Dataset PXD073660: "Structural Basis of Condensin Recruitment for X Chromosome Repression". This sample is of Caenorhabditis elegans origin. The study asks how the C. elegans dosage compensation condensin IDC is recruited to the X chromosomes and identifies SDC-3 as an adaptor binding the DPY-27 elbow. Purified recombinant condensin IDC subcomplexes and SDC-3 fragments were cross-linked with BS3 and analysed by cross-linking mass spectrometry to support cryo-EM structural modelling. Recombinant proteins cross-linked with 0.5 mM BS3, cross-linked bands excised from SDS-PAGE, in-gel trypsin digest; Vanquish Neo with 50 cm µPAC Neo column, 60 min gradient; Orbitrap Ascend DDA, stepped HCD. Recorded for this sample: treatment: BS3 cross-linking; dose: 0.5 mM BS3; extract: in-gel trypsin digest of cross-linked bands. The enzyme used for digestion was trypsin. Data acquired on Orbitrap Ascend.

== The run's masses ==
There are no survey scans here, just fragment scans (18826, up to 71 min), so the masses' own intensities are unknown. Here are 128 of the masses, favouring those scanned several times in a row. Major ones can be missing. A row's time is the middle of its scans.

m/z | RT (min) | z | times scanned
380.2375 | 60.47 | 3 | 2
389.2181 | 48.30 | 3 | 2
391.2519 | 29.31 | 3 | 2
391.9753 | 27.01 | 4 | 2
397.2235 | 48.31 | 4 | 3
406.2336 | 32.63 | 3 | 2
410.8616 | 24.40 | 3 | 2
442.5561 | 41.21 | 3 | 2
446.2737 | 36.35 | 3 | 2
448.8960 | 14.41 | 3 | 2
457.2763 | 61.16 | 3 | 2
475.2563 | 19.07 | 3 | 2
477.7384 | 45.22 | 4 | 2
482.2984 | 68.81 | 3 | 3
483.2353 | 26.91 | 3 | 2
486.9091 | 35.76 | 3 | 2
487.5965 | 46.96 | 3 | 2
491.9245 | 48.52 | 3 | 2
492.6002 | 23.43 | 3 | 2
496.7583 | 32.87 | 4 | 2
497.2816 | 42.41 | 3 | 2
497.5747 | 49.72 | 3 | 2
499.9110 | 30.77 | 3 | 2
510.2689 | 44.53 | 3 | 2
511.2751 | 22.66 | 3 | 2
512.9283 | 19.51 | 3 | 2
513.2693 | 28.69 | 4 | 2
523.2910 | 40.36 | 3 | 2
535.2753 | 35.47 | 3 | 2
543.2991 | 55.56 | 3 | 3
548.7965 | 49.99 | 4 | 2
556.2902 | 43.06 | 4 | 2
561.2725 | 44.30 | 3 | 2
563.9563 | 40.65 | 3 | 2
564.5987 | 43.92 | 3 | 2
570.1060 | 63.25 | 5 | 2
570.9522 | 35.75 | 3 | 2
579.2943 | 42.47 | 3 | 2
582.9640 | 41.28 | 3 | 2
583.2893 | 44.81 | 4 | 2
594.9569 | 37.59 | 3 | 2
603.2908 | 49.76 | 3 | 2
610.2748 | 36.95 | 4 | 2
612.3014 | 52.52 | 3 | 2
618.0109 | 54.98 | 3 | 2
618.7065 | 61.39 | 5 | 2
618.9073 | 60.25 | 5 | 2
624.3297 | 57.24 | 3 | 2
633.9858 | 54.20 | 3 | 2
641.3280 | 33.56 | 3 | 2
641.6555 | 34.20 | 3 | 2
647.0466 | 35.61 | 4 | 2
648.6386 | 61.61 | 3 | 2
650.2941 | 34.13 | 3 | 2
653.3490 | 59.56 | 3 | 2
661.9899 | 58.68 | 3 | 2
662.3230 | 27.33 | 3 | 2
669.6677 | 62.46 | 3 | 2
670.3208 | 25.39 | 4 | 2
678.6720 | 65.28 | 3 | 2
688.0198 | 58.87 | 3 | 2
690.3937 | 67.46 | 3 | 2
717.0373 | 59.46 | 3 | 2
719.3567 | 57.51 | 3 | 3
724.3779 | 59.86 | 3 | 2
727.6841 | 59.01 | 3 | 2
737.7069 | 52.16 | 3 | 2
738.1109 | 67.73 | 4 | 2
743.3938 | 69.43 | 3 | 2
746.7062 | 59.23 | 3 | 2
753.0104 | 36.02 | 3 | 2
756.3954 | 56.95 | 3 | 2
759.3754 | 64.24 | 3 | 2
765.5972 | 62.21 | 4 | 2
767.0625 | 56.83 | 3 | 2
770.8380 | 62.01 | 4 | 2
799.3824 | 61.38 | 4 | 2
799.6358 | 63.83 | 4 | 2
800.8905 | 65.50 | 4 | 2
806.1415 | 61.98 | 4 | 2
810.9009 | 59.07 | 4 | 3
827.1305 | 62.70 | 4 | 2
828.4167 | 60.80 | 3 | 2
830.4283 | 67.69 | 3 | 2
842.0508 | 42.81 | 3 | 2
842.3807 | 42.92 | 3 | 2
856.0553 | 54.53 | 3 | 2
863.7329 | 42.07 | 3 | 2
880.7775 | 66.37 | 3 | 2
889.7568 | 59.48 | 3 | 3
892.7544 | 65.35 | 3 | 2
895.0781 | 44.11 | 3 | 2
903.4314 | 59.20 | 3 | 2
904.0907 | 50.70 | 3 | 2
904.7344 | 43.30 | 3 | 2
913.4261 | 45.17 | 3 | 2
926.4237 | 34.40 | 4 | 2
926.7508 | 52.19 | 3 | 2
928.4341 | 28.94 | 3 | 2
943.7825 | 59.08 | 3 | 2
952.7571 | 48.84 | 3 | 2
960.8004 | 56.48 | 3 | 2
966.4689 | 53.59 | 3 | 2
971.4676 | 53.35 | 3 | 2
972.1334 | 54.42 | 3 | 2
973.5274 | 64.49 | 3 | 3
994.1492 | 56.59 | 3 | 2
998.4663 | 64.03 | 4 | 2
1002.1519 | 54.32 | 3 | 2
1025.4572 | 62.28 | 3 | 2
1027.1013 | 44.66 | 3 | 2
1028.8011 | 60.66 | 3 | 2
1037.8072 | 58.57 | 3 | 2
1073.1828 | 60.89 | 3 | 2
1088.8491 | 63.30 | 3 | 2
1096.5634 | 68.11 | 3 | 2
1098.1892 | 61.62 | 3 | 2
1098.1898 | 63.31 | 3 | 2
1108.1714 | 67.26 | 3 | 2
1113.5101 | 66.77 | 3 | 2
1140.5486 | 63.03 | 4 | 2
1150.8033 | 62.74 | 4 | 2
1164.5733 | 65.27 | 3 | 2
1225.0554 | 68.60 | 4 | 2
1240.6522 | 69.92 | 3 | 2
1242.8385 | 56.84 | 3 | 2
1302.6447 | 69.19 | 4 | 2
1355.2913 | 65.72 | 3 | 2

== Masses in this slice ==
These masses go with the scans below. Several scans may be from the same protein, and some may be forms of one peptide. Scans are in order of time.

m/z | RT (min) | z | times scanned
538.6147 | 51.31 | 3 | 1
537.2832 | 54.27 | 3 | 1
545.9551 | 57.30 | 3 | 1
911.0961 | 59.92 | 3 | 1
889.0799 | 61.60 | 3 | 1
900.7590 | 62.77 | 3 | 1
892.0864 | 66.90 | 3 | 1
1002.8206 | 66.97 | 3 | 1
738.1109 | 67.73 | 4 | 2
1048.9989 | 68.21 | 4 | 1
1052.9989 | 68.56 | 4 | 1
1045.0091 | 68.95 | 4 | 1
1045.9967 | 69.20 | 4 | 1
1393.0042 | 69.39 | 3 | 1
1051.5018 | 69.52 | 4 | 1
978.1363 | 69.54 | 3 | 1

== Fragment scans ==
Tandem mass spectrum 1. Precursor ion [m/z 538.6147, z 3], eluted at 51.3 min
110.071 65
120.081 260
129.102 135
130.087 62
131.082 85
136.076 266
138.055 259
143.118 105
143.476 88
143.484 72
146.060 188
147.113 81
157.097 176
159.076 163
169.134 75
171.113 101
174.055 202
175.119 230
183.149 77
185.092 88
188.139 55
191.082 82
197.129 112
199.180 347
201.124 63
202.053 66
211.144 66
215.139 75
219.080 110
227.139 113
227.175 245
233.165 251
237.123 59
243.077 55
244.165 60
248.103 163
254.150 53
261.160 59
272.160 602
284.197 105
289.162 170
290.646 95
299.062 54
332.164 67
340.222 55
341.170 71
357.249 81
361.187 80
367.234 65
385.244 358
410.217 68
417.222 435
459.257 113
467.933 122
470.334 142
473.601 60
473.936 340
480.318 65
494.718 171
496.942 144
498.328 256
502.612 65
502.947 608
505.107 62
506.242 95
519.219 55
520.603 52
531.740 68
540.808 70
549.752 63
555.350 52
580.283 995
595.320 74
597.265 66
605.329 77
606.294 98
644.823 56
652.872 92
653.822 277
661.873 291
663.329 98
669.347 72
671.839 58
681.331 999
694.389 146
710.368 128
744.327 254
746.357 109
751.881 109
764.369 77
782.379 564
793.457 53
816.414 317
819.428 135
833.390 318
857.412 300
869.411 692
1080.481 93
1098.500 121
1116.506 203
Possible sequences:
1. TGILLGW(kyn)STTYQNR | 90%
Labelled peaks: 175.12 [y1 +R]; 289.16 [y2 +N]; 417.22 [y3 +Q]; 580.28 [y4 +Y]; 290.65 [y4²⁺]; 681.33 [y5 +T]; 341.17 [y5²⁺]; 782.38 [y6 +T]; 869.41 [y7 +S]; 1116.51 [y9 +GW(kyn)]; 671.84 [y11²⁺ +LL]; 159.08 [b2 +TG]; 272.16 [b3 +I]; 385.24 [b4 +L]; 498.33 [b5 +L]; 555.35 [b6 +G]; 332.16 [y5-H2O²⁺]; 764.37 [y6-H2O]; 1098.50 [y9-H2O]; 549.75 [y9-H2O²⁺]; 606.29 [y10-H2O²⁺]; 254.15 [b3-H2O]; 367.23 [b4-H2O]; 480.32 [b5-H2O]; 131.08 [a2]; 244.17 [a3]; 357.25 [a4]; 470.33 [a5]; 143.12 [int. GI-CO]; 171.11 [int. GI]; 199.18 [int. IL-CO]; 227.18 [int. IL]; 248.10 [int. GW(kyn)]; 284.20 [int. GIL]; 361.19 [int. LGW(kyn)]; 136.08 [immonium Y]

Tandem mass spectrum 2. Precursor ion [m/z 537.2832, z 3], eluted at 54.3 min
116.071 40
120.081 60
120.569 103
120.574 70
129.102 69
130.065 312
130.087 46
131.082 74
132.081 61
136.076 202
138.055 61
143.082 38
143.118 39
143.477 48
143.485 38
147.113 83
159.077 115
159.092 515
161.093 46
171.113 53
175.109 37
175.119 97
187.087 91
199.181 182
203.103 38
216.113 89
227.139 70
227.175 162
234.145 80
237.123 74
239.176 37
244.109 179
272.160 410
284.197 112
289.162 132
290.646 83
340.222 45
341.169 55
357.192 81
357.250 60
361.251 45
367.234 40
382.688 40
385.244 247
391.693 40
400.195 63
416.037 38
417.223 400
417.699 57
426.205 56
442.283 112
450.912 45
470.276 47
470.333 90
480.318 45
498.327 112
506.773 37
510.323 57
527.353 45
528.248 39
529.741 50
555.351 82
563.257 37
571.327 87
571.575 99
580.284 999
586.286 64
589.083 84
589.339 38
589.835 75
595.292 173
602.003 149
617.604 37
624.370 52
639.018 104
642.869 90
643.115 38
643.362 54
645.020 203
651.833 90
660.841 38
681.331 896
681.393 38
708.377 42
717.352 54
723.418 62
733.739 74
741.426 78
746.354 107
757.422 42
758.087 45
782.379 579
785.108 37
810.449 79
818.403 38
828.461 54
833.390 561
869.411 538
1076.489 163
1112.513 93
Relative to scan 1, the neutral mass is about 3.99 Da lighter. Recurring here: scan 1's y2, y3, y4, y4²⁺, y5, y5²⁺, y6 and y7. Moved by the same mass: scan 1's y9 to 1112.51.
Possible sequences:
1. TGILLGWSTTYQNR | 99%
Labelled peaks: 175.12 [y1 +R]; 289.16 [y2 +N]; 417.22 [y3 +Q]; 580.28 [y4 +Y]; 290.65 [y4²⁺]; 681.33 [y5 +T]; 341.17 [y5²⁺]; 782.38 [y6 +T]; 391.69 [y6²⁺]; 869.41 [y7 +S]; 528.25 [y8²⁺ +W]; 1112.51 [y9 +G]; 159.08 [b2 +TG]; 272.16 [b3 +I]; 385.24 [b4 +L]; 498.33 [b5 +L]; 555.35 [b6 +G]; 741.43 [b7 +W]; 828.46 [b8 +S]; 400.20 [y3-NH3]; 563.26 [y4-NH3]; 382.69 [y6-H2O²⁺]; 426.21 [y7-H2O²⁺]; 660.84 [y11-H2O²⁺]; 367.23 [b4-H2O]; 480.32 [b5-H2O]; 723.42 [b7-H2O]; 810.45 [b8-H2O]; 131.08 [a2]; 357.25 [a4]; 470.33 [a5]; 527.35 [a6]; 143.12 [int. GI-CO]; 171.11 [int. GI]; 175.11 [int. TT-CO]; 199.18 [int. IL-CO]; 203.10 [int. TT]; 216.11 [int. GW-CO]; 227.18 [int. IL]; 244.11 [int. GW]; 284.20 [int. GIL]; 357.19 [int. LGW]; 470.28 [int. LLGW]; 136.08 [immonium Y]; 159.09 [immonium W]

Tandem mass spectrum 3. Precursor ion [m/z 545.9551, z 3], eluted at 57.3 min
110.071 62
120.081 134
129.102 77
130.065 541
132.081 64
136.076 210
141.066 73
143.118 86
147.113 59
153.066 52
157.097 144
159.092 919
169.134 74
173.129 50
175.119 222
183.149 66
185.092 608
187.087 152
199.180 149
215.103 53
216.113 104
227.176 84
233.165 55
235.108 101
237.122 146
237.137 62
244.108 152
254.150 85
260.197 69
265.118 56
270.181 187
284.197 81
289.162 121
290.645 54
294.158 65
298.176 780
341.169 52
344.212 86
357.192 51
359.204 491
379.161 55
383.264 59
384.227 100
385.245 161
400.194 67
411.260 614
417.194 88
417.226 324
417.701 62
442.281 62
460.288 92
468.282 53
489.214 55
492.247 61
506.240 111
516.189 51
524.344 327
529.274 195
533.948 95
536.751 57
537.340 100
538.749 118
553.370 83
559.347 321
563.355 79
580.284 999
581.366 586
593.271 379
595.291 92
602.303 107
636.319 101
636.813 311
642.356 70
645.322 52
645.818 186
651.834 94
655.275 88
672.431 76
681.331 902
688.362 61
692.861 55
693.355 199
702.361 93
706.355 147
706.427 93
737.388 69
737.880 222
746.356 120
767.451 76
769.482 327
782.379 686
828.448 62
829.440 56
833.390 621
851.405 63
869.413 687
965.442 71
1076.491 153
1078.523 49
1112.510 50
Against scan 2, the neutral mass is about 26.02 Da heavier. Recurring here: that scan's y2, y4, y4²⁺, y5, y5²⁺, y6, y7 and y9. Moved by the same mass: scan 2's b2 to 185.09, b3 to 298.18, b4 to 411.26, b5 to 524.34, b6 to 581.37.
Possible sequences:
1. (+26)-TGILLGWSTTYQNR | 85%
Labelled peaks: 175.12 [y1 +R]; 289.16 [y2 +N]; 580.28 [y4 +YQ]; 290.65 [y4²⁺]; 681.33 [y5 +T]; 341.17 [y5²⁺]; 782.38 [y6 +T]; 869.41 [y7 +S]; 1112.51 [y9 +GW]; 185.09 [b2 +(+26)-TG]; 298.18 [b3 +I]; 411.26 [b4 +L]; 524.34 [b5 +L]; 581.37 [b6 +G]; 767.45 [b7 +W]; 400.19 [y3-NH3]; 851.41 [y7-H2O]; 563.36 [b6-H2O]; 157.10 [a2]; 270.18 [a3]; 383.26 [a4]; 553.37 [a6]; 199.18 [int. IL-CO]; 216.11 [int. GW-CO]; 227.18 [int. IL]; 237.12 [int. TY-CO]; 244.11 [int. GW]; 265.12 [int. TY]; 284.20 [int. GIL]; 357.19 [int. LGW]; 136.08 [immonium Y]; 159.09 [immonium W]

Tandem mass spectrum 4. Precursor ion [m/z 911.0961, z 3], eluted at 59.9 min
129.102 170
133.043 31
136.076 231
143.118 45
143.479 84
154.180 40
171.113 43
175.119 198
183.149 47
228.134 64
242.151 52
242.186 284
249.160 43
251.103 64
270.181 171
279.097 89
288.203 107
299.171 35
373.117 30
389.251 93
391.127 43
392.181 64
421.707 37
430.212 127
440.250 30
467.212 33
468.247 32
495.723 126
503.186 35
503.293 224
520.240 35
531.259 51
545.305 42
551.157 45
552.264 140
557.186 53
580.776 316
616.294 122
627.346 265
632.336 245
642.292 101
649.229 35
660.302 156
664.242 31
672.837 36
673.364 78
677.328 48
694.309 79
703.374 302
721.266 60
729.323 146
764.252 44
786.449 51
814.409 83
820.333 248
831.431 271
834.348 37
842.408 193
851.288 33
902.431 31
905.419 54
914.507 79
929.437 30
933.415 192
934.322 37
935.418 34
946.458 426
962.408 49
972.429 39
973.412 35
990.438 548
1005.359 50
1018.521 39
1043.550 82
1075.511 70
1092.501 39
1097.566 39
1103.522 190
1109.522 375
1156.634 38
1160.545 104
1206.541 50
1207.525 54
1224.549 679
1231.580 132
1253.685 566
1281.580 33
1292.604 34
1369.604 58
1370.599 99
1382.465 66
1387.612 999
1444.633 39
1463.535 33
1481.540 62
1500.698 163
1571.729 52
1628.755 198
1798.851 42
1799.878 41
Possible sequences:
1. (cam)-VLC(cam)TEC(cam)IGIGAIYDYDQAENTLR | 50%
Labelled peaks: 175.12 [y1 +R]; 288.20 [y2 +L]; 389.25 [y3 +T]; 503.29 [y4 +N]; 632.34 [y5 +E]; 703.37 [y6 +A]; 831.43 [y7 +Q]; 946.46 [y8 +D]; 1109.52 [y9 +Y]; 1224.55 [y10 +D]; 1387.61 [y11 +Y]; 694.31 [y11²⁺]; 1500.70 [y12 +I]; 1571.73 [y13 +A]; 1628.76 [y14 +G]; 1798.85 [y16 +GI]; 270.18 [b2 +(cam)-VL]; 430.21 [b3 +C(cam)]; 531.26 [b4 +T]; 660.30 [b5 +E]; 820.33 [b6 +C(cam)]; 933.42 [b7 +I]; 990.44 [b8 +G]; 1103.52 [b9 +I]; 1160.55 [b10 +G]; 1231.58 [b11 +A]; 814.41 [y7-NH3]; 929.44 [y8-NH3]; 1092.50 [y9-NH3]; 1206.54 [y10-H2O]; 1207.53 [y10-NH3]; 1369.60 [y11-H2O]; 642.29 [b5-H2O]; 972.43 [b8-H2O]; 129.10 [a1]; 242.19 [a2]; 905.42 [precursor-NH3³⁺]; 143.12 [int. IG-CO]; 171.11 [int. IG]; 228.13 [int. GIG]; 242.15 [int. IGA]; 251.10 [int. YD-CO]; 279.10 [int. YD]; 299.17 [int. GIGA]; 373.12 [int. C(cam)TE-H2O]; 391.13 [int. C(cam)TE]; 392.18 [int. IYD]; 551.16 [int. C(cam)TEC(cam)]; 557.19 [int. YDYD]; 133.04 [immonium C(cam)]; 136.08 [immonium Y]

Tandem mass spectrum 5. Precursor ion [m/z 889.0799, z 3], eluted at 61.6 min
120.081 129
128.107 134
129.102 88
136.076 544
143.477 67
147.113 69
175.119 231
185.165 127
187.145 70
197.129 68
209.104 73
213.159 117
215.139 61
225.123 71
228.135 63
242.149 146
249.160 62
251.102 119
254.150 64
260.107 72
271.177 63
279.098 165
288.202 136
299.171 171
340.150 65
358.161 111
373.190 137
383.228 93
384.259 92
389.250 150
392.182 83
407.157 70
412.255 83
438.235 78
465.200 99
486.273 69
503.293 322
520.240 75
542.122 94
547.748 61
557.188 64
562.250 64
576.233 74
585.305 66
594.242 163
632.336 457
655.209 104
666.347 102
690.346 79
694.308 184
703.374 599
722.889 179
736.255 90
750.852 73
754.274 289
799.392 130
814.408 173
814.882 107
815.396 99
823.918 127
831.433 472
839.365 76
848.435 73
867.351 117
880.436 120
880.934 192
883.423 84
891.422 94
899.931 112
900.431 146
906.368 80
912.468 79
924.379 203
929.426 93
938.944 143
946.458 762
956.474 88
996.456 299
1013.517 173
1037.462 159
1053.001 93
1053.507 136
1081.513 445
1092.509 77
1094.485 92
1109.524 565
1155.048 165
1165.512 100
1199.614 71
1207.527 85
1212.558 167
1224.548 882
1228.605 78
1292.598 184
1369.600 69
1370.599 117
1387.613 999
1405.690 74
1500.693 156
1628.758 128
Possible sequences:
1. VLC(cam)TEC(triox)IGIGAIYDYDQAENTLR | 85%
Labelled peaks: 175.12 [y1 +R]; 288.20 [y2 +L]; 389.25 [y3 +T]; 503.29 [y4 +N]; 632.34 [y5 +E]; 703.37 [y6 +A]; 831.43 [y7 +Q]; 946.46 [y8 +D]; 1109.52 [y9 +Y]; 1224.55 [y10 +D]; 1387.61 [y11 +Y]; 694.31 [y11²⁺]; 1500.69 [y12 +I]; 750.85 [y12²⁺]; 1628.76 [y14 +GA]; 814.88 [y14²⁺]; 899.93 [y16²⁺ +GI]; 956.47 [y17²⁺ +I]; 213.16 [b2 +VL]; 373.19 [b3 +C(cam)]; 754.27 [b6 +TEC(triox)]; 867.35 [b7 +I]; 924.38 [b8 +G]; 1037.46 [b9 +I]; 1094.49 [b10 +G]; 1165.51 [b11 +A]; 271.18 [y2-NH3]; 814.41 [y7-NH3]; 929.43 [y8-NH3]; 1207.53 [y10-NH3]; 1369.60 [y11-H2O]; 891.42 [y16-NH3²⁺]; 906.37 [b8-H2O]; 185.17 [a2]; 839.37 [a7]; 187.15 [int. TL-CO]; 197.13 [int. TL-H2O]; 215.14 [int. TL]; 228.14 [int. GIG]; 242.15 [int. IGA]; 251.10 [int. YD-CO]; 279.10 [int. YD]; 299.17 [int. GIGA]; 392.18 [int. IYD]; 407.16 [int. YDQ]; 542.12 [int. C(cam)TEC(triox)]; 557.19 [int. YDYD]; 136.08 [immonium Y]; 900.43 [y16²⁺ isotope]

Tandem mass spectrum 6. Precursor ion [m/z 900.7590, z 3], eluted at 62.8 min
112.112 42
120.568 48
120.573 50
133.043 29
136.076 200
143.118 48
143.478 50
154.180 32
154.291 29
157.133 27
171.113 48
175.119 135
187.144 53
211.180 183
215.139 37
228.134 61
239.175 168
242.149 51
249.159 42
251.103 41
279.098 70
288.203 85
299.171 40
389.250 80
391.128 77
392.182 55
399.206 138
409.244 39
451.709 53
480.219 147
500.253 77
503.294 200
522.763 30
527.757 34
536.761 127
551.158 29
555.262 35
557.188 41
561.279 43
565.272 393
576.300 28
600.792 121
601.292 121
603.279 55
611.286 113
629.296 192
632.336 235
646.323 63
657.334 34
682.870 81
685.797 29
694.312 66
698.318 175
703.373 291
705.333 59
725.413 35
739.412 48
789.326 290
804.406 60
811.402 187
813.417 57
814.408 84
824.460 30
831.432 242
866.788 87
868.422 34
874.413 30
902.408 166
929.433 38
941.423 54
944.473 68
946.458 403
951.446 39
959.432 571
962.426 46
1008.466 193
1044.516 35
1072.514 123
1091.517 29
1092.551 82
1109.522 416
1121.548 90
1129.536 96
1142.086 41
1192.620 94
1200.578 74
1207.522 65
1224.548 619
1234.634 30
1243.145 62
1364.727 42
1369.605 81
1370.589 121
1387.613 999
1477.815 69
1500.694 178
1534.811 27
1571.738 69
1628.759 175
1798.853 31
Relative to scan 5, the neutral mass is about 35.04 Da heavier. The peaks in common include that scan's y7, y8, y9, y10, y11, y11²⁺, y12 and y14. Shifted by that mass: that scan's b6 to 789.33, b7 to 902.41, b8 to 959.43, b9 to 1072.51, b10 to 1129.54.
Possible sequences:
1. (+26)-VLC(cam)TEC(cam)IGIGAIYDYDQAENTLR | 75%
Labelled peaks: 175.12 [y1 +R]; 288.20 [y2 +L]; 389.25 [y3 +T]; 503.29 [y4 +N]; 632.34 [y5 +E]; 703.37 [y6 +A]; 831.43 [y7 +Q]; 946.46 [y8 +D]; 1109.52 [y9 +Y]; 555.26 [y9²⁺]; 1224.55 [y10 +D]; 1387.61 [y11 +Y]; 694.31 [y11²⁺]; 1500.69 [y12 +I]; 1571.74 [y13 +A]; 1628.76 [y14 +G]; 1798.85 [y16 +GI]; 239.18 [b2 +(+26)-VL]; 399.21 [b3 +C(cam)]; 500.25 [b4 +T]; 629.30 [b5 +E]; 789.33 [b6 +C(cam)]; 902.41 [b7 +I]; 959.43 [b8 +G]; 1072.51 [b9 +I]; 1129.54 [b10 +G]; 1200.58 [b11 +A]; 813.42 [y7-H2O]; 814.41 [y7-NH3]; 929.43 [y8-NH3]; 1091.52 [y9-H2O]; 1207.52 [y10-NH3]; 1369.61 [y11-H2O]; 1370.59 [y11-NH3]; 685.80 [y11-NH3²⁺]; 611.29 [b5-H2O]; 941.42 [b8-H2O]; 211.18 [a2]; 874.41 [a7]; 1044.52 [a9]; 143.12 [int. IG-CO]; 171.11 [int. IG]; 187.14 [int. TL-CO]; 215.14 [int. TL]; 228.13 [int. GIG]; 242.15 [int. IGA]; 251.10 [int. YD-CO]; 279.10 [int. YD]; 299.17 [int. GIGA]; 391.13 [int. C(cam)TE]; 392.18 [int. IYD]; 551.16 [int. C(cam)TEC(cam)]; 557.19 [int. YDYD]; 133.04 [immonium C(cam)]; 136.08 [immonium Y]

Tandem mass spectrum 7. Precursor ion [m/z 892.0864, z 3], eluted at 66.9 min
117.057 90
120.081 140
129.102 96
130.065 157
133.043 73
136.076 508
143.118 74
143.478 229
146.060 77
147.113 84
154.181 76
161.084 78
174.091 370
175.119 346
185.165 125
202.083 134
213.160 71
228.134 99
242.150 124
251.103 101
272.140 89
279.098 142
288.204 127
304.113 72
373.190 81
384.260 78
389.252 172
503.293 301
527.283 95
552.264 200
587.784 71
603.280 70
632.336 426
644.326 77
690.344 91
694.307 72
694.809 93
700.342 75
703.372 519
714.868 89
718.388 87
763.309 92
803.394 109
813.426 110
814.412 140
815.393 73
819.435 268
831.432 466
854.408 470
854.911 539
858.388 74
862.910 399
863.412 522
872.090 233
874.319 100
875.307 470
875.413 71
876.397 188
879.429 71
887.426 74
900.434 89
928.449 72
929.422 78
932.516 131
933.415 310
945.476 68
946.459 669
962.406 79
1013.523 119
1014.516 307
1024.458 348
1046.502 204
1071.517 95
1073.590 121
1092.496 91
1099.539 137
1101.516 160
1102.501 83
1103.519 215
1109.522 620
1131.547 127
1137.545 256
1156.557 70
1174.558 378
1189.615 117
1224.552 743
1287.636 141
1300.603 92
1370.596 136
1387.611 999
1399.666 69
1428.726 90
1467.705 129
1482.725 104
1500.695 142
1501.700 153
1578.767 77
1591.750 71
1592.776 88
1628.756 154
Relative to scan 5, this peptide measures about 9.02 Da heavier. Shared peaks include scan 5's y7, y8, y9, y10, y11, y11²⁺, y12 and y14. Shifted by that mass: scan 5's b6 to 763.31, b8 to 933.42, b9 to 1046.50, b10 to 1103.52, b11 to 1174.56.
Possible sequences:
1. VLC(cam)TEC(cam)IGIGAIYDYDQAENTLR | 99%
Labelled peaks: 175.12 [y1 +R]; 288.20 [y2 +L]; 389.25 [y3 +T]; 503.29 [y4 +N]; 632.34 [y5 +E]; 703.37 [y6 +A]; 831.43 [y7 +Q]; 946.46 [y8 +D]; 1109.52 [y9 +Y]; 1224.55 [y10 +D]; 1387.61 [y11 +Y]; 694.31 [y11²⁺]; 1500.70 [y12 +I]; 1628.76 [y14 +GA]; 213.16 [b2 +VL]; 373.19 [b3 +C(cam)]; 603.28 [b5 +TE]; 763.31 [b6 +C(cam)]; 876.40 [b7 +I]; 933.42 [b8 +G]; 1046.50 [b9 +I]; 1103.52 [b10 +G]; 1174.56 [b11 +A]; 1287.64 [b12 +I]; 813.43 [y7-H2O]; 814.41 [y7-NH3]; 928.45 [y8-H2O]; 929.42 [y8-NH3]; 1092.50 [y9-NH3]; 1370.60 [y11-NH3]; 862.91 [y15-NH3²⁺]; 858.39 [b7-H2O]; 1156.56 [b11-H2O]; 185.17 [a2]; 228.13 [int. GIG]; 242.15 [int. IGA]; 251.10 [int. YD-CO]; 279.10 [int. YD]; 133.04 [immonium C(cam)]; 136.08 [immonium Y]; 694.81 [y11²⁺ isotope]; 863.41 [y15-NH3²⁺ isotope]; 1501.70 [y12 isotope]

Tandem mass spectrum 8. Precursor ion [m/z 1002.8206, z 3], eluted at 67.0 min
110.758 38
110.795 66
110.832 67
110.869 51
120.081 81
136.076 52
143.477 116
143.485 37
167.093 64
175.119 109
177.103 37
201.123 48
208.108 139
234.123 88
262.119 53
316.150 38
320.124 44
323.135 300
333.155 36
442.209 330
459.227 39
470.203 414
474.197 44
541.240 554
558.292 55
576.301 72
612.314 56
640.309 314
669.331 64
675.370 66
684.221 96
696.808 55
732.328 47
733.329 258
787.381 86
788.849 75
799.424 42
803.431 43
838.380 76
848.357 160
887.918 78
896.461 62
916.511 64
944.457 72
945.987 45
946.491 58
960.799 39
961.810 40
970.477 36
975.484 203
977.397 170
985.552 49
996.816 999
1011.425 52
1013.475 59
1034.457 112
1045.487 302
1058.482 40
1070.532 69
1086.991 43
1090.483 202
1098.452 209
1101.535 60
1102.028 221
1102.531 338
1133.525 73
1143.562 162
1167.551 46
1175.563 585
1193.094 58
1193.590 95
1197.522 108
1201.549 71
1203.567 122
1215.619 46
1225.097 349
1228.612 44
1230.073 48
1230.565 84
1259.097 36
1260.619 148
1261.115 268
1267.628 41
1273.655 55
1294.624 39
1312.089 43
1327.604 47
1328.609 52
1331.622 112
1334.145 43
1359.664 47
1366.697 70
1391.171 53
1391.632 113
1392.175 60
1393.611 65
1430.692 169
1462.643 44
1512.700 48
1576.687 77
Possible sequences:
1. QPNFAVFLSDIVVNAH(cam)VSGEC(cam)ETM(ox)LR | 75%
Labelled peaks: 175.12 [y1 +R]; 1011.43 [y8]; 1098.45 [y9 +S]; 1197.52 [y10 +V]; 1462.64 [y12 +AH(cam)]; 1576.69 [y13 +N]; 788.85 [y13²⁺]; 838.38 [y14²⁺ +V]; 887.92 [y15²⁺ +V]; 944.46 [y16²⁺ +I]; 1045.49 [y18²⁺ +SD]; 1102.03 [y19²⁺ +L]; 1175.56 [y20²⁺ +F]; 1225.10 [y21²⁺ +V]; 1260.62 [y22²⁺ +A]; 1334.15 [y23²⁺ +F]; 1391.17 [y24²⁺ +N]; 1034.46 [y9-CH4SO]; 1133.53 [y10-CH4SO]; 1327.60 [y11-CH4SO]; 1143.56 [y20-CH4SO²⁺]; 1193.09 [y21-CH4SO²⁺]; 1228.61 [y22-CH4SO²⁺]; 1430.69 [y25-H2O²⁺]; 208.11 [b2-H2O]; 323.14 [b3-NH3]; 470.20 [b4-NH3]; 541.24 [b5-NH3]; 640.31 [b6-NH3]; 787.38 [b7-NH3]; 1101.54 [b10-H2O]; 1102.53 [b10-NH3]; 896.46 [b16-H2O²⁺]; 946.49 [b17-NH3²⁺]; 996.82 [precursor-H2O³⁺]; 201.12 [int. LS]; 234.12 [int. NF-CO]; 262.12 [int. NF]; 316.15 [int. LSD]; 333.16 [int. NFA]; 120.08 [immonium F]; 1193.59 [y21-CH4SO²⁺ isotope]; 1261.12 [y22²⁺ isotope]; 1328.61 [y11-CH4SO isotope]

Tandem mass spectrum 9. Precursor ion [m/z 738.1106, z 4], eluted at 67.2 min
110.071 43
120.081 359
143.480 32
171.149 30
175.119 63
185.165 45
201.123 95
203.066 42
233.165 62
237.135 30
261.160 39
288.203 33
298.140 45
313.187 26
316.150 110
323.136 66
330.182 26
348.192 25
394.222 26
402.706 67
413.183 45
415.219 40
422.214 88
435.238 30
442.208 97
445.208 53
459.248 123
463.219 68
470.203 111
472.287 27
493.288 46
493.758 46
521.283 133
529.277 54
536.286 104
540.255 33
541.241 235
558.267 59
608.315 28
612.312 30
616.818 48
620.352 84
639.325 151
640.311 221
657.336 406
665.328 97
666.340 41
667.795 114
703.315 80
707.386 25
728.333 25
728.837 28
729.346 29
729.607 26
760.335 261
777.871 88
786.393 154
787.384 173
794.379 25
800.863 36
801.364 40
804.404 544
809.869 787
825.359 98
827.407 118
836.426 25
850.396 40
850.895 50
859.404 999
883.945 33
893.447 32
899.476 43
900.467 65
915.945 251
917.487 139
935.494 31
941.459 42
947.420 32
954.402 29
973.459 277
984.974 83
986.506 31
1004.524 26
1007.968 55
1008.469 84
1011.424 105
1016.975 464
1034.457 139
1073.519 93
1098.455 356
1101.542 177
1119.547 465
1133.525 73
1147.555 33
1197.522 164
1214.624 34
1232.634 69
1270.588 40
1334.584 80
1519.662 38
Possible sequences:
1. QPNFAVFLSDIVVNAHVSGEC(cam)ETM(ox)LR | 99%
Labelled peaks: 175.12 [y1 +R]; 288.20 [y2 +L]; 435.24 [y3 +M(ox)]; 536.29 [y4 +T]; 665.33 [y5 +E]; 825.36 [y6 +C(cam)]; 413.18 [y6²⁺]; 954.40 [y7 +E]; 1011.42 [y8 +G]; 1098.46 [y9 +S]; 1197.52 [y10 +V]; 1334.58 [y11 +H]; 667.80 [y11²⁺]; 703.32 [y12²⁺ +A]; 1519.66 [y13 +N]; 760.34 [y13²⁺]; 809.87 [y14²⁺ +V]; 859.40 [y15²⁺ +V]; 915.95 [y16²⁺ +I]; 973.46 [y17²⁺ +D]; 1016.98 [y18²⁺ +S]; 1073.52 [y19²⁺ +L]; 558.27 [b5]; 657.34 [b6 +V]; 804.40 [b7 +F]; 917.49 [b8 +L]; 1004.52 [b9 +S]; 1119.55 [b10 +D]; 1232.63 [b11 +I]; 472.29 [y4-CH4SO]; 947.42 [y8-CH4SO]; 1034.46 [y9-CH4SO]; 1133.53 [y10-CH4SO]; 1270.59 [y11-CH4SO]; 728.33 [y13-CH4SO²⁺]; 777.87 [y14-CH4SO²⁺]; 800.86 [y14-H2O²⁺]; 827.41 [y15-CH4SO²⁺]; 850.40 [y15-H2O²⁺]; 850.90 [y15-NH3²⁺]; 883.95 [y16-CH4SO²⁺]; 941.46 [y17-CH4SO²⁺]; 984.97 [y18-CH4SO²⁺]; 1007.97 [y18-H2O²⁺]; 1008.47 [y18-NH3²⁺]; 323.14 [b3-NH3]; 470.20 [b4-NH3]; 541.24 [b5-NH3]; 639.33 [b6-H2O]; 640.31 [b6-NH3]; 786.39 [b7-H2O]; 787.38 [b7-NH3]; 899.48 [b8-H2O]; 900.47 [b8-NH3]; 986.51 [b9-H2O]; 1101.54 [b10-H2O]; 1214.62 [b11-H2O]; 201.12 [int. LS]; 203.07 [int. SD]; 233.17 [int. FL-CO]; 237.14 [int. HV]; 261.16 [int. FL]; 298.14 [int. LSD-H2O]; 313.19 [int. VVN]; 316.15 [int. LSD]; 330.18 [int. FLS-H2O]; 348.19 [int. FLS]; 415.22 [int. SDIV]; 422.21 [int. VNAH]; 463.22 [int. FLSD]; 529.28 [int. PNFAV]; 110.07 [immonium H]; 120.08 [immonium F]; 728.84 [y13-CH4SO²⁺ isotope]; 801.36 [y14-H2O²⁺ isotope]

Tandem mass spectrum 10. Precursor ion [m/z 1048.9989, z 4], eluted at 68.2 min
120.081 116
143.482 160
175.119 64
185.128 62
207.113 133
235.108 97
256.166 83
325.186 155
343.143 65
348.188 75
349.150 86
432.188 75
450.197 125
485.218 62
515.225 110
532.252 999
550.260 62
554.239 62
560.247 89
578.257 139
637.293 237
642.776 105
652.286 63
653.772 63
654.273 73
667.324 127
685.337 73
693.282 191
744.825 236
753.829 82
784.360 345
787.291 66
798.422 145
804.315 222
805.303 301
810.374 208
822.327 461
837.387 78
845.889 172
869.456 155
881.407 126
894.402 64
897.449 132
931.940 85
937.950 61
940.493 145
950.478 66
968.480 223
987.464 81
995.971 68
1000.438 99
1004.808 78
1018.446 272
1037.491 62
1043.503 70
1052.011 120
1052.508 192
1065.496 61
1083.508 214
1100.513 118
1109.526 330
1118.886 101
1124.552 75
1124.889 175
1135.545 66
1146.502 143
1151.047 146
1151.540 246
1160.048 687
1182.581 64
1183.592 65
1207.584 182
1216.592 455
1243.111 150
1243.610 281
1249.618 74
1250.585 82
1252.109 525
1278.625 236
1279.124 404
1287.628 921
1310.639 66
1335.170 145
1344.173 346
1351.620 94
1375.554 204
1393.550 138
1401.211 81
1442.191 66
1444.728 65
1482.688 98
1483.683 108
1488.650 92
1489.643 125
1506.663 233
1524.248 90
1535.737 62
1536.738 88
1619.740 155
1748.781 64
Possible sequences:
1. SFNTQDEPVQC(cam)SLIAALTDIQIEHGDQVDALFSW(ox)NSK | 90%
Labelled peaks: 348.19 [y3 +NSK]; 550.26 [y4 +W(ox)]; 637.29 [y5 +S]; 784.36 [y6 +F]; 897.45 [y7 +L]; 968.48 [y8 +A]; 1083.51 [y9 +D]; 1182.58 [y10 +V]; 1310.64 [y11 +Q]; 1482.69 [y13 +GD]; 810.37 [y14²⁺ +H]; 1748.78 [y15 +E]; 1052.01 [y18²⁺ +IQI]; 1109.53 [y19²⁺ +D]; 1160.05 [y20²⁺ +T]; 1216.59 [y21²⁺ +L]; 1252.11 [y22²⁺ +A]; 1287.63 [y23²⁺ +A]; 1344.17 [y24²⁺ +I]; 1524.25 [y27²⁺ +C(cam)SL]; 1124.55 [y30³⁺ +PVQ]; 235.11 [b2 +SF]; 349.15 [b3 +N]; 450.20 [b4 +T]; 578.26 [b5 +Q]; 693.28 [b6 +D]; 822.33 [b7 +E]; 1018.45 [b9 +PV]; 1146.50 [b10 +Q]; 1393.55 [b12 +C(cam)S]; 1506.66 [b13 +L]; 1619.74 [b14 +I]; 1442.19 [b26²⁺]; 532.25 [y4-H2O]; 950.48 [y8-H2O]; 1065.50 [y9-H2O]; 1043.50 [y18-NH3²⁺]; 1100.51 [y19-H2O²⁺]; 1151.05 [y20-H2O²⁺]; 1151.54 [y20-NH3²⁺]; 1207.58 [y21-H2O²⁺]; 1243.11 [y22-H2O²⁺]; 1243.61 [y22-NH3²⁺]; 1278.63 [y23-H2O²⁺]; 1279.12 [y23-NH3²⁺]; 1335.17 [y24-H2O²⁺]; 432.19 [b4-H2O]; 560.25 [b5-H2O]; 804.32 [b7-H2O]; 805.30 [b7-NH3]; 1000.44 [b9-H2O]; 1375.55 [b12-H2O]; 1488.65 [b13-H2O]; 1489.64 [b13-NH3]; 207.11 [a2]; 185.13 [int. IA]; 256.17 [int. IAA]; 325.19 [int. PVQ]; 485.22 [int. PVQC(cam)]; 685.34 [int. PVQC(cam)SL]; 120.08 [immonium F]; 1052.51 [y18²⁺ isotope]; 1124.89 [y30³⁺ isotope]; 1183.59 [y10 isotope]; 1483.68 [y13 isotope]

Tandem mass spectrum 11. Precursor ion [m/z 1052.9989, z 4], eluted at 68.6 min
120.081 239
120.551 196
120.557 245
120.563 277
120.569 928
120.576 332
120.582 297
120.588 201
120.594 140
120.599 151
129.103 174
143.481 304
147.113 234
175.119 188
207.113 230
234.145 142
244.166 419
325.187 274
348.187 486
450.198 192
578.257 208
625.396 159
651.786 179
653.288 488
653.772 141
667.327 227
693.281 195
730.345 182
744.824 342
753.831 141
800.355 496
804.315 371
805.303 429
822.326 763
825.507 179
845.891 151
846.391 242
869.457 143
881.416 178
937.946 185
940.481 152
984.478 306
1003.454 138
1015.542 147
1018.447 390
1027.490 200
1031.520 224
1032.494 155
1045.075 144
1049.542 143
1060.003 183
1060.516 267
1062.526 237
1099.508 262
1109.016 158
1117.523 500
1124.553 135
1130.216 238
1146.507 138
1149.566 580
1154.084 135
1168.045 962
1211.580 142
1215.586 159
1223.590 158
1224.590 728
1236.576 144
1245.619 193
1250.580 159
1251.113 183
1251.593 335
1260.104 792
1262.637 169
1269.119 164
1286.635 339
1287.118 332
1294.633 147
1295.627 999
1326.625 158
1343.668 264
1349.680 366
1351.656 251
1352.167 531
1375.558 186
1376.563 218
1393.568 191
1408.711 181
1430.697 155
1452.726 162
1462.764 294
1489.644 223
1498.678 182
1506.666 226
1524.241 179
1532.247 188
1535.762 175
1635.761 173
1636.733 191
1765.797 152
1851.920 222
Against scan 10, this peptide measures about 16.00 Da heavier. Shared peaks include scan 10's b5, b6, b7, b9, b10, b12, b13 and y3. Shifted by that mass: that scan's y5 to 653.29, y6 to 800.36, y8 to 984.48, y9 to 1099.51, y11 to 1326.63.
Possible sequences:
1. SFNTQDEPVQC(cam)SLIAALTDIQIEHGDQVDALFSW(diox)NSK | 85%
Labelled peaks: 147.11 [y1 +K]; 234.15 [y2 +S]; 348.19 [y3 +N]; 653.29 [y5 +SW(diox)]; 800.36 [y6 +F]; 984.48 [y8 +AL]; 1099.51 [y9 +D]; 1326.63 [y11 +QV]; 1498.68 [y13 +GD]; 1003.45 [y17²⁺]; 1060.00 [y18²⁺ +I]; 1117.52 [y19²⁺ +D]; 1168.05 [y20²⁺ +T]; 1224.59 [y21²⁺ +L]; 1260.10 [y22²⁺ +A]; 1295.63 [y23²⁺ +A]; 1352.17 [y24²⁺ +I]; 1408.71 [y25²⁺ +L]; 1532.25 [y27²⁺ +C(cam)S]; 450.20 [b4]; 578.26 [b5 +Q]; 693.28 [b6 +D]; 822.33 [b7 +E]; 1018.45 [b9 +PV]; 1146.51 [b10 +Q]; 1393.57 [b12 +C(cam)S]; 1506.67 [b13 +L]; 129.10 [y1-H2O]; 1109.02 [y19-NH3²⁺]; 1215.59 [y21-H2O²⁺]; 1251.11 [y22-H2O²⁺]; 1251.59 [y22-NH3²⁺]; 1286.64 [y23-H2O²⁺]; 1287.12 [y23-NH3²⁺]; 1343.67 [y24-NH3²⁺]; 804.32 [b7-H2O]; 805.30 [b7-NH3]; 1375.56 [b12-H2O]; 1489.64 [b13-NH3]; 207.11 [a2]; 325.19 [int. PVQ]; 120.08 [immonium F]; 1376.56 [b12-H2O isotope]

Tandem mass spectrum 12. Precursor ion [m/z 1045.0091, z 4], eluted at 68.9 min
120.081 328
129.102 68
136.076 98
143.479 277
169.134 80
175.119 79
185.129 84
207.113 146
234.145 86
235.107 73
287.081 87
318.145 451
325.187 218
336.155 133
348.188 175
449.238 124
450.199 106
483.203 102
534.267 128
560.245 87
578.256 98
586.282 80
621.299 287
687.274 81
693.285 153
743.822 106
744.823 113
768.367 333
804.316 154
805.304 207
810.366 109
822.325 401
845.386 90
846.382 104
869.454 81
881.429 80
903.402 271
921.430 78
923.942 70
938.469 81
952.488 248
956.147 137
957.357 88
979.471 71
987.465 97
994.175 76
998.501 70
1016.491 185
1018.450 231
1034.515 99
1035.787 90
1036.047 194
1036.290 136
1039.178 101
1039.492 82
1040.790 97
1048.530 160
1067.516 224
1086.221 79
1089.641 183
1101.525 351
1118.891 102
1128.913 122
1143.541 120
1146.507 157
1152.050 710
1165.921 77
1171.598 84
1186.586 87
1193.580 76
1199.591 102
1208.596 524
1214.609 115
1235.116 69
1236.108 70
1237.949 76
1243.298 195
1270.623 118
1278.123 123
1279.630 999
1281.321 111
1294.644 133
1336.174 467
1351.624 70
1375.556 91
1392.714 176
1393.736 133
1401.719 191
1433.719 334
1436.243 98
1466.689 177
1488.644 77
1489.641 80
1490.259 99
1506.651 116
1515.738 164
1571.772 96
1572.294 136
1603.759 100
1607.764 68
Relative to scan 10, the neutral mass is about 15.96 Da lighter. Shared peaks include that scan's b4, b5, b6, b7, b9, b10, b13 and y3. Moved by the same mass, divided by the ion's charge: that scan's y19²⁺ to 1101.53, y20²⁺ to 1152.05, y21²⁺ to 1208.60, y23²⁺ to 1279.63, y24²⁺ to 1336.17.
Possible sequences:
1. SFNTQDEPVQC(cam)SLIAALTDIQIEHGDQVDALFSWNSK | 90%
Labelled peaks: 234.15 [y2 +SK]; 348.19 [y3 +N]; 534.27 [y4 +W]; 621.30 [y5 +S]; 768.37 [y6 +F]; 952.49 [y8 +AL]; 1067.52 [y9 +D]; 1294.64 [y11 +QV]; 1466.69 [y13 +GD]; 1603.76 [y14 +H]; 987.47 [y17²⁺ +QIE]; 1101.53 [y19²⁺ +DI]; 1152.05 [y20²⁺ +T]; 1208.60 [y21²⁺ +L]; 1279.63 [y23²⁺ +AA]; 1336.17 [y24²⁺ +I]; 1392.71 [y25²⁺ +L]; 1436.24 [y26²⁺ +S]; 235.11 [b2 +SF]; 450.20 [b4 +NT]; 578.26 [b5 +Q]; 693.29 [b6 +D]; 822.33 [b7 +E]; 1018.45 [b9 +PV]; 1146.51 [b10 +Q]; 1506.65 [b13 +C(cam)SL]; 129.10 [y1-H2O]; 1143.54 [y20-NH3²⁺]; 1199.59 [y21-H2O²⁺]; 1235.12 [y22-H2O²⁺]; 1270.62 [y23-H2O²⁺]; 1571.77 [y28-NH3²⁺]; 560.25 [b5-H2O]; 804.32 [b7-H2O]; 805.30 [b7-NH3]; 1375.56 [b12-H2O]; 1488.64 [b13-H2O]; 207.11 [a2]; 185.13 [int. IA]; 325.19 [int. PVQ]; 120.08 [immonium F]; 1489.64 [b13-H2O isotope]

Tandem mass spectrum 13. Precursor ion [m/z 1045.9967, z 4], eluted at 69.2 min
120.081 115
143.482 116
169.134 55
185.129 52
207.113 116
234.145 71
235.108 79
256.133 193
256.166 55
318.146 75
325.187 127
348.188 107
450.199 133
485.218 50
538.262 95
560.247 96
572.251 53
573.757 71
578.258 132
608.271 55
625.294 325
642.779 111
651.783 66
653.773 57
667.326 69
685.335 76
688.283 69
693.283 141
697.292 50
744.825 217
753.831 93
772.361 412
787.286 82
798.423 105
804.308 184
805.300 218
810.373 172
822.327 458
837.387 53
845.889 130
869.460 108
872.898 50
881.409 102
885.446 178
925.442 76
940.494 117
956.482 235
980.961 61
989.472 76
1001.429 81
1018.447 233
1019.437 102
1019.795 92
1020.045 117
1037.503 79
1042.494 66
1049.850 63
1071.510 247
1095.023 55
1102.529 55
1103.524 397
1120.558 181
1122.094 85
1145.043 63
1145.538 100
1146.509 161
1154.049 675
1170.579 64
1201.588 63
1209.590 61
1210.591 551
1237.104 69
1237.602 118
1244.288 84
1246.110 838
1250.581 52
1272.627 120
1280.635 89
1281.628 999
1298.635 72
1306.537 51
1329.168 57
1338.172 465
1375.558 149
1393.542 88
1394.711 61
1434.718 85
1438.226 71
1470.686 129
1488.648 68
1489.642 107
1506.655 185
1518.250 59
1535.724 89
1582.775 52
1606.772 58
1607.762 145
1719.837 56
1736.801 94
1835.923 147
Relative to scan 12, this peptide measures about 3.95 Da heavier. The peaks in common include scan 12's b5, b6, b7, b9, b10, b13, y2 and y3. Moved by the same mass, divided by the ion's charge: that scan's y19²⁺ to 1103.52, y20²⁺ to 1154.05, y21²⁺ to 1210.59, y23²⁺ to 1281.63, y24²⁺ to 1338.17.
Possible sequences:
1. SFNTQDEPVQC(cam)SLIAALTDIQIEHGDQVDALFSW(kyn)NSK | 90%
Labelled peaks: 234.15 [y2 +SK]; 348.19 [y3 +N]; 538.26 [y4 +W(kyn)]; 625.29 [y5 +S]; 772.36 [y6 +F]; 885.45 [y7 +L]; 956.48 [y8 +A]; 1071.51 [y9 +D]; 1170.58 [y10 +V]; 1298.64 [y11 +Q]; 1470.69 [y13 +GD]; 1736.80 [y15 +EH]; 925.44 [y16²⁺ +I]; 989.47 [y17²⁺ +Q]; 1103.52 [y19²⁺ +DI]; 1154.05 [y20²⁺ +T]; 1210.59 [y21²⁺ +L]; 1246.11 [y22²⁺ +A]; 1281.63 [y23²⁺ +A]; 1338.17 [y24²⁺ +I]; 1394.71 [y25²⁺ +L]; 1438.23 [y26²⁺ +S]; 1518.25 [y27²⁺ +C(cam)]; 1120.56 [y30³⁺ +PVQ]; 235.11 [b2 +SF]; 450.20 [b4 +NT]; 578.26 [b5 +Q]; 693.28 [b6 +D]; 822.33 [b7 +E]; 1018.45 [b9 +PV]; 1146.51 [b10 +Q]; 1306.54 [b11 +C(cam)]; 1506.66 [b13 +SL]; 608.27 [y5-NH3]; 1280.64 [y11-H2O]; 980.96 [y17-NH3²⁺]; 1037.50 [y18-NH3²⁺]; 1145.04 [y20-H2O²⁺]; 1145.54 [y20-NH3²⁺]; 1201.59 [y21-H2O²⁺]; 1237.10 [y22-H2O²⁺]; 1237.60 [y22-NH3²⁺]; 1272.63 [y23-H2O²⁺]; 1329.17 [y24-H2O²⁺]; 560.25 [b5-H2O]; 805.30 [b7-NH3]; 1001.43 [b9-NH3]; 1375.56 [b12-H2O]; 1488.65 [b13-H2O]; 207.11 [a2]; 185.13 [int. IA]; 256.17 [int. IAA]; 325.19 [int. PVQ]; 485.22 [int. PVQC(cam)]; 572.25 [int. PVQC(cam)S]; 685.34 [int. PVQC(cam)SL]; 120.08 [immonium F]; 1489.64 [b13-H2O isotope]

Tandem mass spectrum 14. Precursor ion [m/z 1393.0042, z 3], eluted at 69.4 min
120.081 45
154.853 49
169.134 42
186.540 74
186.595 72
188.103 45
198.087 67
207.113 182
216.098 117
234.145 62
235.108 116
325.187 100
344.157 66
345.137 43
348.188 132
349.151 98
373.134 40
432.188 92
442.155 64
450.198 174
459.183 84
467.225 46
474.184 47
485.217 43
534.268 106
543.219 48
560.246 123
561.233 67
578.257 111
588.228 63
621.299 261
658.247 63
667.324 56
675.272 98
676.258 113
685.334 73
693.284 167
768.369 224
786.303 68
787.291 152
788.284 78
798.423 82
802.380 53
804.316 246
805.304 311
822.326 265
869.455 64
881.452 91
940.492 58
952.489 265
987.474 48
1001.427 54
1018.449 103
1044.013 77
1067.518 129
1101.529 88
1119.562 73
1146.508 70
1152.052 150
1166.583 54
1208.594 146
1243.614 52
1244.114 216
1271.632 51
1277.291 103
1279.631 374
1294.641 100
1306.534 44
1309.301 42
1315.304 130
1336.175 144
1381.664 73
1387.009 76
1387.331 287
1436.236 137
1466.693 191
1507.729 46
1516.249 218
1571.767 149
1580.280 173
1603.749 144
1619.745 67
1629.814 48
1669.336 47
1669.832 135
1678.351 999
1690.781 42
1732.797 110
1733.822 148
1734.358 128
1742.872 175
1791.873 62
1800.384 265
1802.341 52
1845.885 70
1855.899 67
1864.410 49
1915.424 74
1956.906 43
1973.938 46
Same neutral mass as scan 12, at another charge and at about the same time. Shared peaks include that scan's y14, y17²⁺, y19²⁺, y20²⁺, y21²⁺, y23²⁺, y24²⁺ and y26²⁺.
Possible sequences:
1. SFNTQDEPVQC(cam)SLIAALTDIQIEHGDQVDALFSWNSK | 99%
Labelled peaks: 234.15 [y2 +SK]; 348.19 [y3 +N]; 534.27 [y4 +W]; 621.30 [y5 +S]; 768.37 [y6 +F]; 881.45 [y7 +L]; 952.49 [y8 +A]; 1067.52 [y9 +D]; 1166.58 [y10 +V]; 1294.64 [y11 +Q]; 1466.69 [y13 +GD]; 1603.75 [y14 +H]; 802.38 [y14²⁺]; 1732.80 [y15 +E]; 1845.89 [y16 +I]; 1973.94 [y17 +Q]; 987.47 [y17²⁺]; 1044.01 [y18²⁺ +I]; 1101.53 [y19²⁺ +D]; 1152.05 [y20²⁺ +T]; 1208.59 [y21²⁺ +L]; 1244.11 [y22²⁺ +A]; 1279.63 [y23²⁺ +A]; 1336.18 [y24²⁺ +I]; 1436.24 [y26²⁺ +SL]; 1516.25 [y27²⁺ +C(cam)]; 1580.28 [y28²⁺ +Q]; 1629.81 [y29²⁺ +V]; 1678.35 [y30²⁺ +P]; 1742.87 [y31²⁺ +E]; 1800.38 [y32²⁺ +D]; 1864.41 [y33²⁺ +Q]; 235.11 [b2 +SF]; 349.15 [b3 +N]; 450.20 [b4 +T]; 578.26 [b5 +Q]; 693.28 [b6 +D]; 822.33 [b7 +E]; 1018.45 [b9 +PV]; 1146.51 [b10 +Q]; 1306.53 [b11 +C(cam)]; 1619.75 [b14 +SLI]; 1690.78 [b15 +A]; 1956.91 [y17-NH3]; 1507.73 [y27-NH3²⁺]; 1571.77 [y28-NH3²⁺]; 1669.34 [y30-H2O²⁺]; 1669.83 [y30-NH3²⁺]; 1734.36 [y31-NH3²⁺]; 1791.87 [y32-NH3²⁺]; 1855.90 [y33-NH3²⁺]; 432.19 [b4-H2O]; 560.25 [b5-H2O]; 561.23 [b5-NH3]; 675.27 [b6-H2O]; 676.26 [b6-NH3]; 804.32 [b7-H2O]; 805.30 [b7-NH3]; 1001.43 [b9-NH3]; 207.11 [a2]; 1387.01 [precursor-H2O³⁺]; 1387.33 [precursor-NH3³⁺]; 188.10 [int. NT-CO]; 198.09 [int. NT-H2O]; 216.10 [int. NT]; 325.19 [int. PVQ]; 344.16 [int. NTQ]; 373.13 [int. QDE]; 459.18 [int. NTQD]; 474.18 [int. TQDE]; 485.22 [int. PVQC(cam)]; 685.33 [int. PVQC(cam)SL]; 120.08 [immonium F]

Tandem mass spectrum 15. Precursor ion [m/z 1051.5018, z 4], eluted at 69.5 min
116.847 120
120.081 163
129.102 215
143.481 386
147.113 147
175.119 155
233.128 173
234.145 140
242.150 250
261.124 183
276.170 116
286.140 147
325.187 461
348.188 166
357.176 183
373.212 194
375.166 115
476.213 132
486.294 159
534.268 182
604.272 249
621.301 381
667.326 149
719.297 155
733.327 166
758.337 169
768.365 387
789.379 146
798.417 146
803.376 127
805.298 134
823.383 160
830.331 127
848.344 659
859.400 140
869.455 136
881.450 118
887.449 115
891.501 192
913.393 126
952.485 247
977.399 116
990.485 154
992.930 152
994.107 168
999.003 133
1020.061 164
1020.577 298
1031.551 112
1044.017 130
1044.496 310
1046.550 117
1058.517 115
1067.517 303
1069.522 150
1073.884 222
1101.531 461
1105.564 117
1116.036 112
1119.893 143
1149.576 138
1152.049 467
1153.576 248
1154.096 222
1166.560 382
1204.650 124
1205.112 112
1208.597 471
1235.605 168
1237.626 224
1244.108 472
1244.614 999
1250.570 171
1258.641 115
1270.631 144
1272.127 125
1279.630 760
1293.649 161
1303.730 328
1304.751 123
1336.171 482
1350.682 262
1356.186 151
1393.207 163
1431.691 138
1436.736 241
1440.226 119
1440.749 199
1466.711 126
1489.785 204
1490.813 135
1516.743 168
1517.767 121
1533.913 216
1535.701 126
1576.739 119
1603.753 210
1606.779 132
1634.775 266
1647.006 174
Relative to scan 12, this peptide measures about 25.97 Da heavier. The peaks in common include that scan's y8, y9, y14, y19²⁺, y20²⁺, y21²⁺, y23²⁺ and y24²⁺.
Possible sequences:
1. (+26)-SFNTQDEPVQC(cam)SLIAALTDIQIEHGDQVDALFSWNSK | 75%
Labelled peaks: 147.11 [y1 +K]; 234.15 [y2 +S]; 348.19 [y3 +N]; 534.27 [y4 +W]; 621.30 [y5 +S]; 768.37 [y6 +F]; 881.45 [y7 +L]; 952.49 [y8 +A]; 1067.52 [y9 +D]; 1603.75 [y14]; 1044.02 [y18²⁺]; 1101.53 [y19²⁺ +D]; 1152.05 [y20²⁺ +T]; 1208.60 [y21²⁺ +L]; 1244.11 [y22²⁺ +A]; 1279.63 [y23²⁺ +A]; 1336.17 [y24²⁺ +I]; 261.12 [b2 +(+26)-SF]; 375.17 [b3 +N]; 476.21 [b4 +T]; 604.27 [b5 +Q]; 719.30 [b6 +D]; 848.34 [b7 +E]; 129.10 [y1-H2O]; 1235.61 [y22-NH3²⁺]; 1270.63 [y23-H2O²⁺]; 830.33 [b7-H2O]; 233.13 [a2]; 286.14 [int. VDA]; 325.19 [int. PVQ]; 357.18 [int. DIQ]; 120.08 [immonium F]; 1244.61 [y22²⁺ isotope]

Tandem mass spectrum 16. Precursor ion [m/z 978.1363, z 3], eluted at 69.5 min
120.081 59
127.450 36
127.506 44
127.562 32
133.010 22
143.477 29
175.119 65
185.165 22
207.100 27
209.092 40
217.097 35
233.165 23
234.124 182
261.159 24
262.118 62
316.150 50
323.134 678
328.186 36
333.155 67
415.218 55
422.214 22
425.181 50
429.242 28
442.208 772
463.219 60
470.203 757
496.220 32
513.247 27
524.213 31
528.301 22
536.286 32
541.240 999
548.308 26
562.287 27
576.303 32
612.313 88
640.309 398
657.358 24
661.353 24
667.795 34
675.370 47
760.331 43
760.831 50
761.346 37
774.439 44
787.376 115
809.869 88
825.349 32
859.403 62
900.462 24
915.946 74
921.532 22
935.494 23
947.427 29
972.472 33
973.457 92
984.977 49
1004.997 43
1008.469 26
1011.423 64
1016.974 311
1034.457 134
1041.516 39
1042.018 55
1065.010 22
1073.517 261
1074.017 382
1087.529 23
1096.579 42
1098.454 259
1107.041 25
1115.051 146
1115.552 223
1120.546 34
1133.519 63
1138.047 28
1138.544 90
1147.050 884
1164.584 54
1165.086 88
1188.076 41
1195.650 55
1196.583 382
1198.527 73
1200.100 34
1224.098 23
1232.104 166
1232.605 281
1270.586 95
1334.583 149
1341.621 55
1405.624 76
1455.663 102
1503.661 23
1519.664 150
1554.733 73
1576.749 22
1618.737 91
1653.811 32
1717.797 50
Against scan 9, the neutral mass is about 17.03 Da lighter. Shared peaks include scan 9's y13, y13²⁺, y14²⁺, y15²⁺, y16²⁺, y17²⁺, y18²⁺ and y19²⁺. Moved by the same mass: that scan's b5 to 541.24, b6 to 640.31, b7 to 787.38, b8 to 900.46.
Possible sequences:
1. (pyro)-QPNFAVFLSDIVVNAHVSGEC(cam)ETM(ox)LR | 99%
Labelled peaks: 175.12 [y1 +R]; 536.29 [y4 +TM(ox)L]; 1011.42 [y8]; 1098.45 [y9 +S]; 1334.58 [y11 +HV]; 667.80 [y11²⁺]; 1405.62 [y12 +A]; 1519.66 [y13 +N]; 760.33 [y13²⁺]; 1618.74 [y14 +V]; 809.87 [y14²⁺]; 1717.80 [y15 +V]; 859.40 [y15²⁺]; 915.95 [y16²⁺ +I]; 973.46 [y17²⁺ +D]; 1016.97 [y18²⁺ +S]; 1073.52 [y19²⁺ +L]; 1147.05 [y20²⁺ +F]; 1196.58 [y21²⁺ +V]; 1232.10 [y22²⁺ +A]; 209.09 [b2 +(pyro)-QP]; 323.13 [b3 +N]; 470.20 [b4 +F]; 541.24 [b5 +A]; 640.31 [b6 +V]; 787.38 [b7 +F]; 900.46 [b8 +L]; 947.43 [y8-CH4SO]; 1034.46 [y9-CH4SO]; 1133.52 [y10-CH4SO]; 1270.59 [y11-CH4SO]; 1341.62 [y12-CH4SO]; 1455.66 [y13-CH4SO]; 1554.73 [y14-CH4SO]; 1653.81 [y15-CH4SO]; 984.98 [y18-CH4SO²⁺]; 1008.47 [y18-NH3²⁺]; 1041.52 [y19-CH4SO²⁺]; 1065.01 [y19-NH3²⁺]; 1115.05 [y20-CH4SO²⁺]; 1138.05 [y20-H2O²⁺]; 1138.54 [y20-NH3²⁺]; 1164.58 [y21-CH4SO²⁺]; 1188.08 [y21-NH3²⁺]; 1200.10 [y22-CH4SO²⁺]; 524.21 [b5-NH3]; 442.21 [a4]; 513.25 [a5]; 612.31 [a6]; 233.17 [int. FL-CO]; 234.12 [int. NF-CO]; 261.16 [int. FL]; 262.12 [int. NF]; 316.15 [int. LSD]; 328.19 [int. DIV]; 333.16 [int. NFA]; 415.22 [int. SDIV]; 422.21 [int. VNAH]; 463.22 [int. FLSD]; 120.08 [immonium F]; 760.83 [y13²⁺ isotope]; 1042.02 [y19-CH4SO²⁺ isotope]; 1074.02 [y19²⁺ isotope]; 1115.55 [y20-CH4SO²⁺ isotope]; 1165.09 [y21-CH4SO²⁺ isotope]; 1232.61 [y22²⁺ isotope]

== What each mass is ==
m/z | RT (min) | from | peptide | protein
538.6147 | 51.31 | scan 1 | TGILLGW(kyn)STTYQNR | capg-1
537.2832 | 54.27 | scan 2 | TGILLGWSTTYQNR | capg-1
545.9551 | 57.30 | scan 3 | (+26)-TGILLGWSTTYQNR | capg-1
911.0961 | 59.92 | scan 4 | (cam)-VLC(cam)TEC(cam)IGIGAIYDYDQAENTLR (uncertain) | capg-1, if the peptide is right
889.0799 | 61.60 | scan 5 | VLC(cam)TEC(triox)IGIGAIYDYDQAENTLR | capg-1
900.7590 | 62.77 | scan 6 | (+26)-VLC(cam)TEC(cam)IGIGAIYDYDQAENTLR (uncertain) | capg-1, if the peptide is right
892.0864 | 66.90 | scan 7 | VLC(cam)TEC(cam)IGIGAIYDYDQAENTLR | capg-1
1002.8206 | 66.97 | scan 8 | QPNFAVFLSDIVVNAH(cam)VSGEC(cam)ETM(ox)LR (uncertain) | capg-1, if the peptide is right
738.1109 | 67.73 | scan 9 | QPNFAVFLSDIVVNAHVSGEC(cam)ETM(ox)LR | capg-1
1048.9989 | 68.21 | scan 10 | SFNTQDEPVQC(cam)SLIAALTDIQIEHGDQVDALFSW(ox)NSK | capg-1
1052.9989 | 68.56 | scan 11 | SFNTQDEPVQC(cam)SLIAALTDIQIEHGDQVDALFSW(diox)NSK | capg-1
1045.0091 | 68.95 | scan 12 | SFNTQDEPVQC(cam)SLIAALTDIQIEHGDQVDALFSWNSK | capg-1
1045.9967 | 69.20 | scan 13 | SFNTQDEPVQC(cam)SLIAALTDIQIEHGDQVDALFSW(kyn)NSK | capg-1
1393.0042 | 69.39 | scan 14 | SFNTQDEPVQC(cam)SLIAALTDIQIEHGDQVDALFSWNSK | capg-1
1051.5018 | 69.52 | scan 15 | (+26)-SFNTQDEPVQC(cam)SLIAALTDIQIEHGDQVDALFSWNSK (uncertain) | capg-1, if the peptide is right
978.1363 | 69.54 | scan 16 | (pyro)-QPNFAVFLSDIVVNAHVSGEC(cam)ETM(ox)LR | capg-1

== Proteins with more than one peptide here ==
- Scans 1, 2, 3, 5, 7, 9, 10, 11, 12, 13, 14 and 16: 4 peptides of Condensin complex subunit capg-1 (capg-1, G5EFJ4). These scans cover residues 704-717, 735-757 and 762-824 of its 1153 residues. Scans 4, 6, 8 and 15 may belong here too.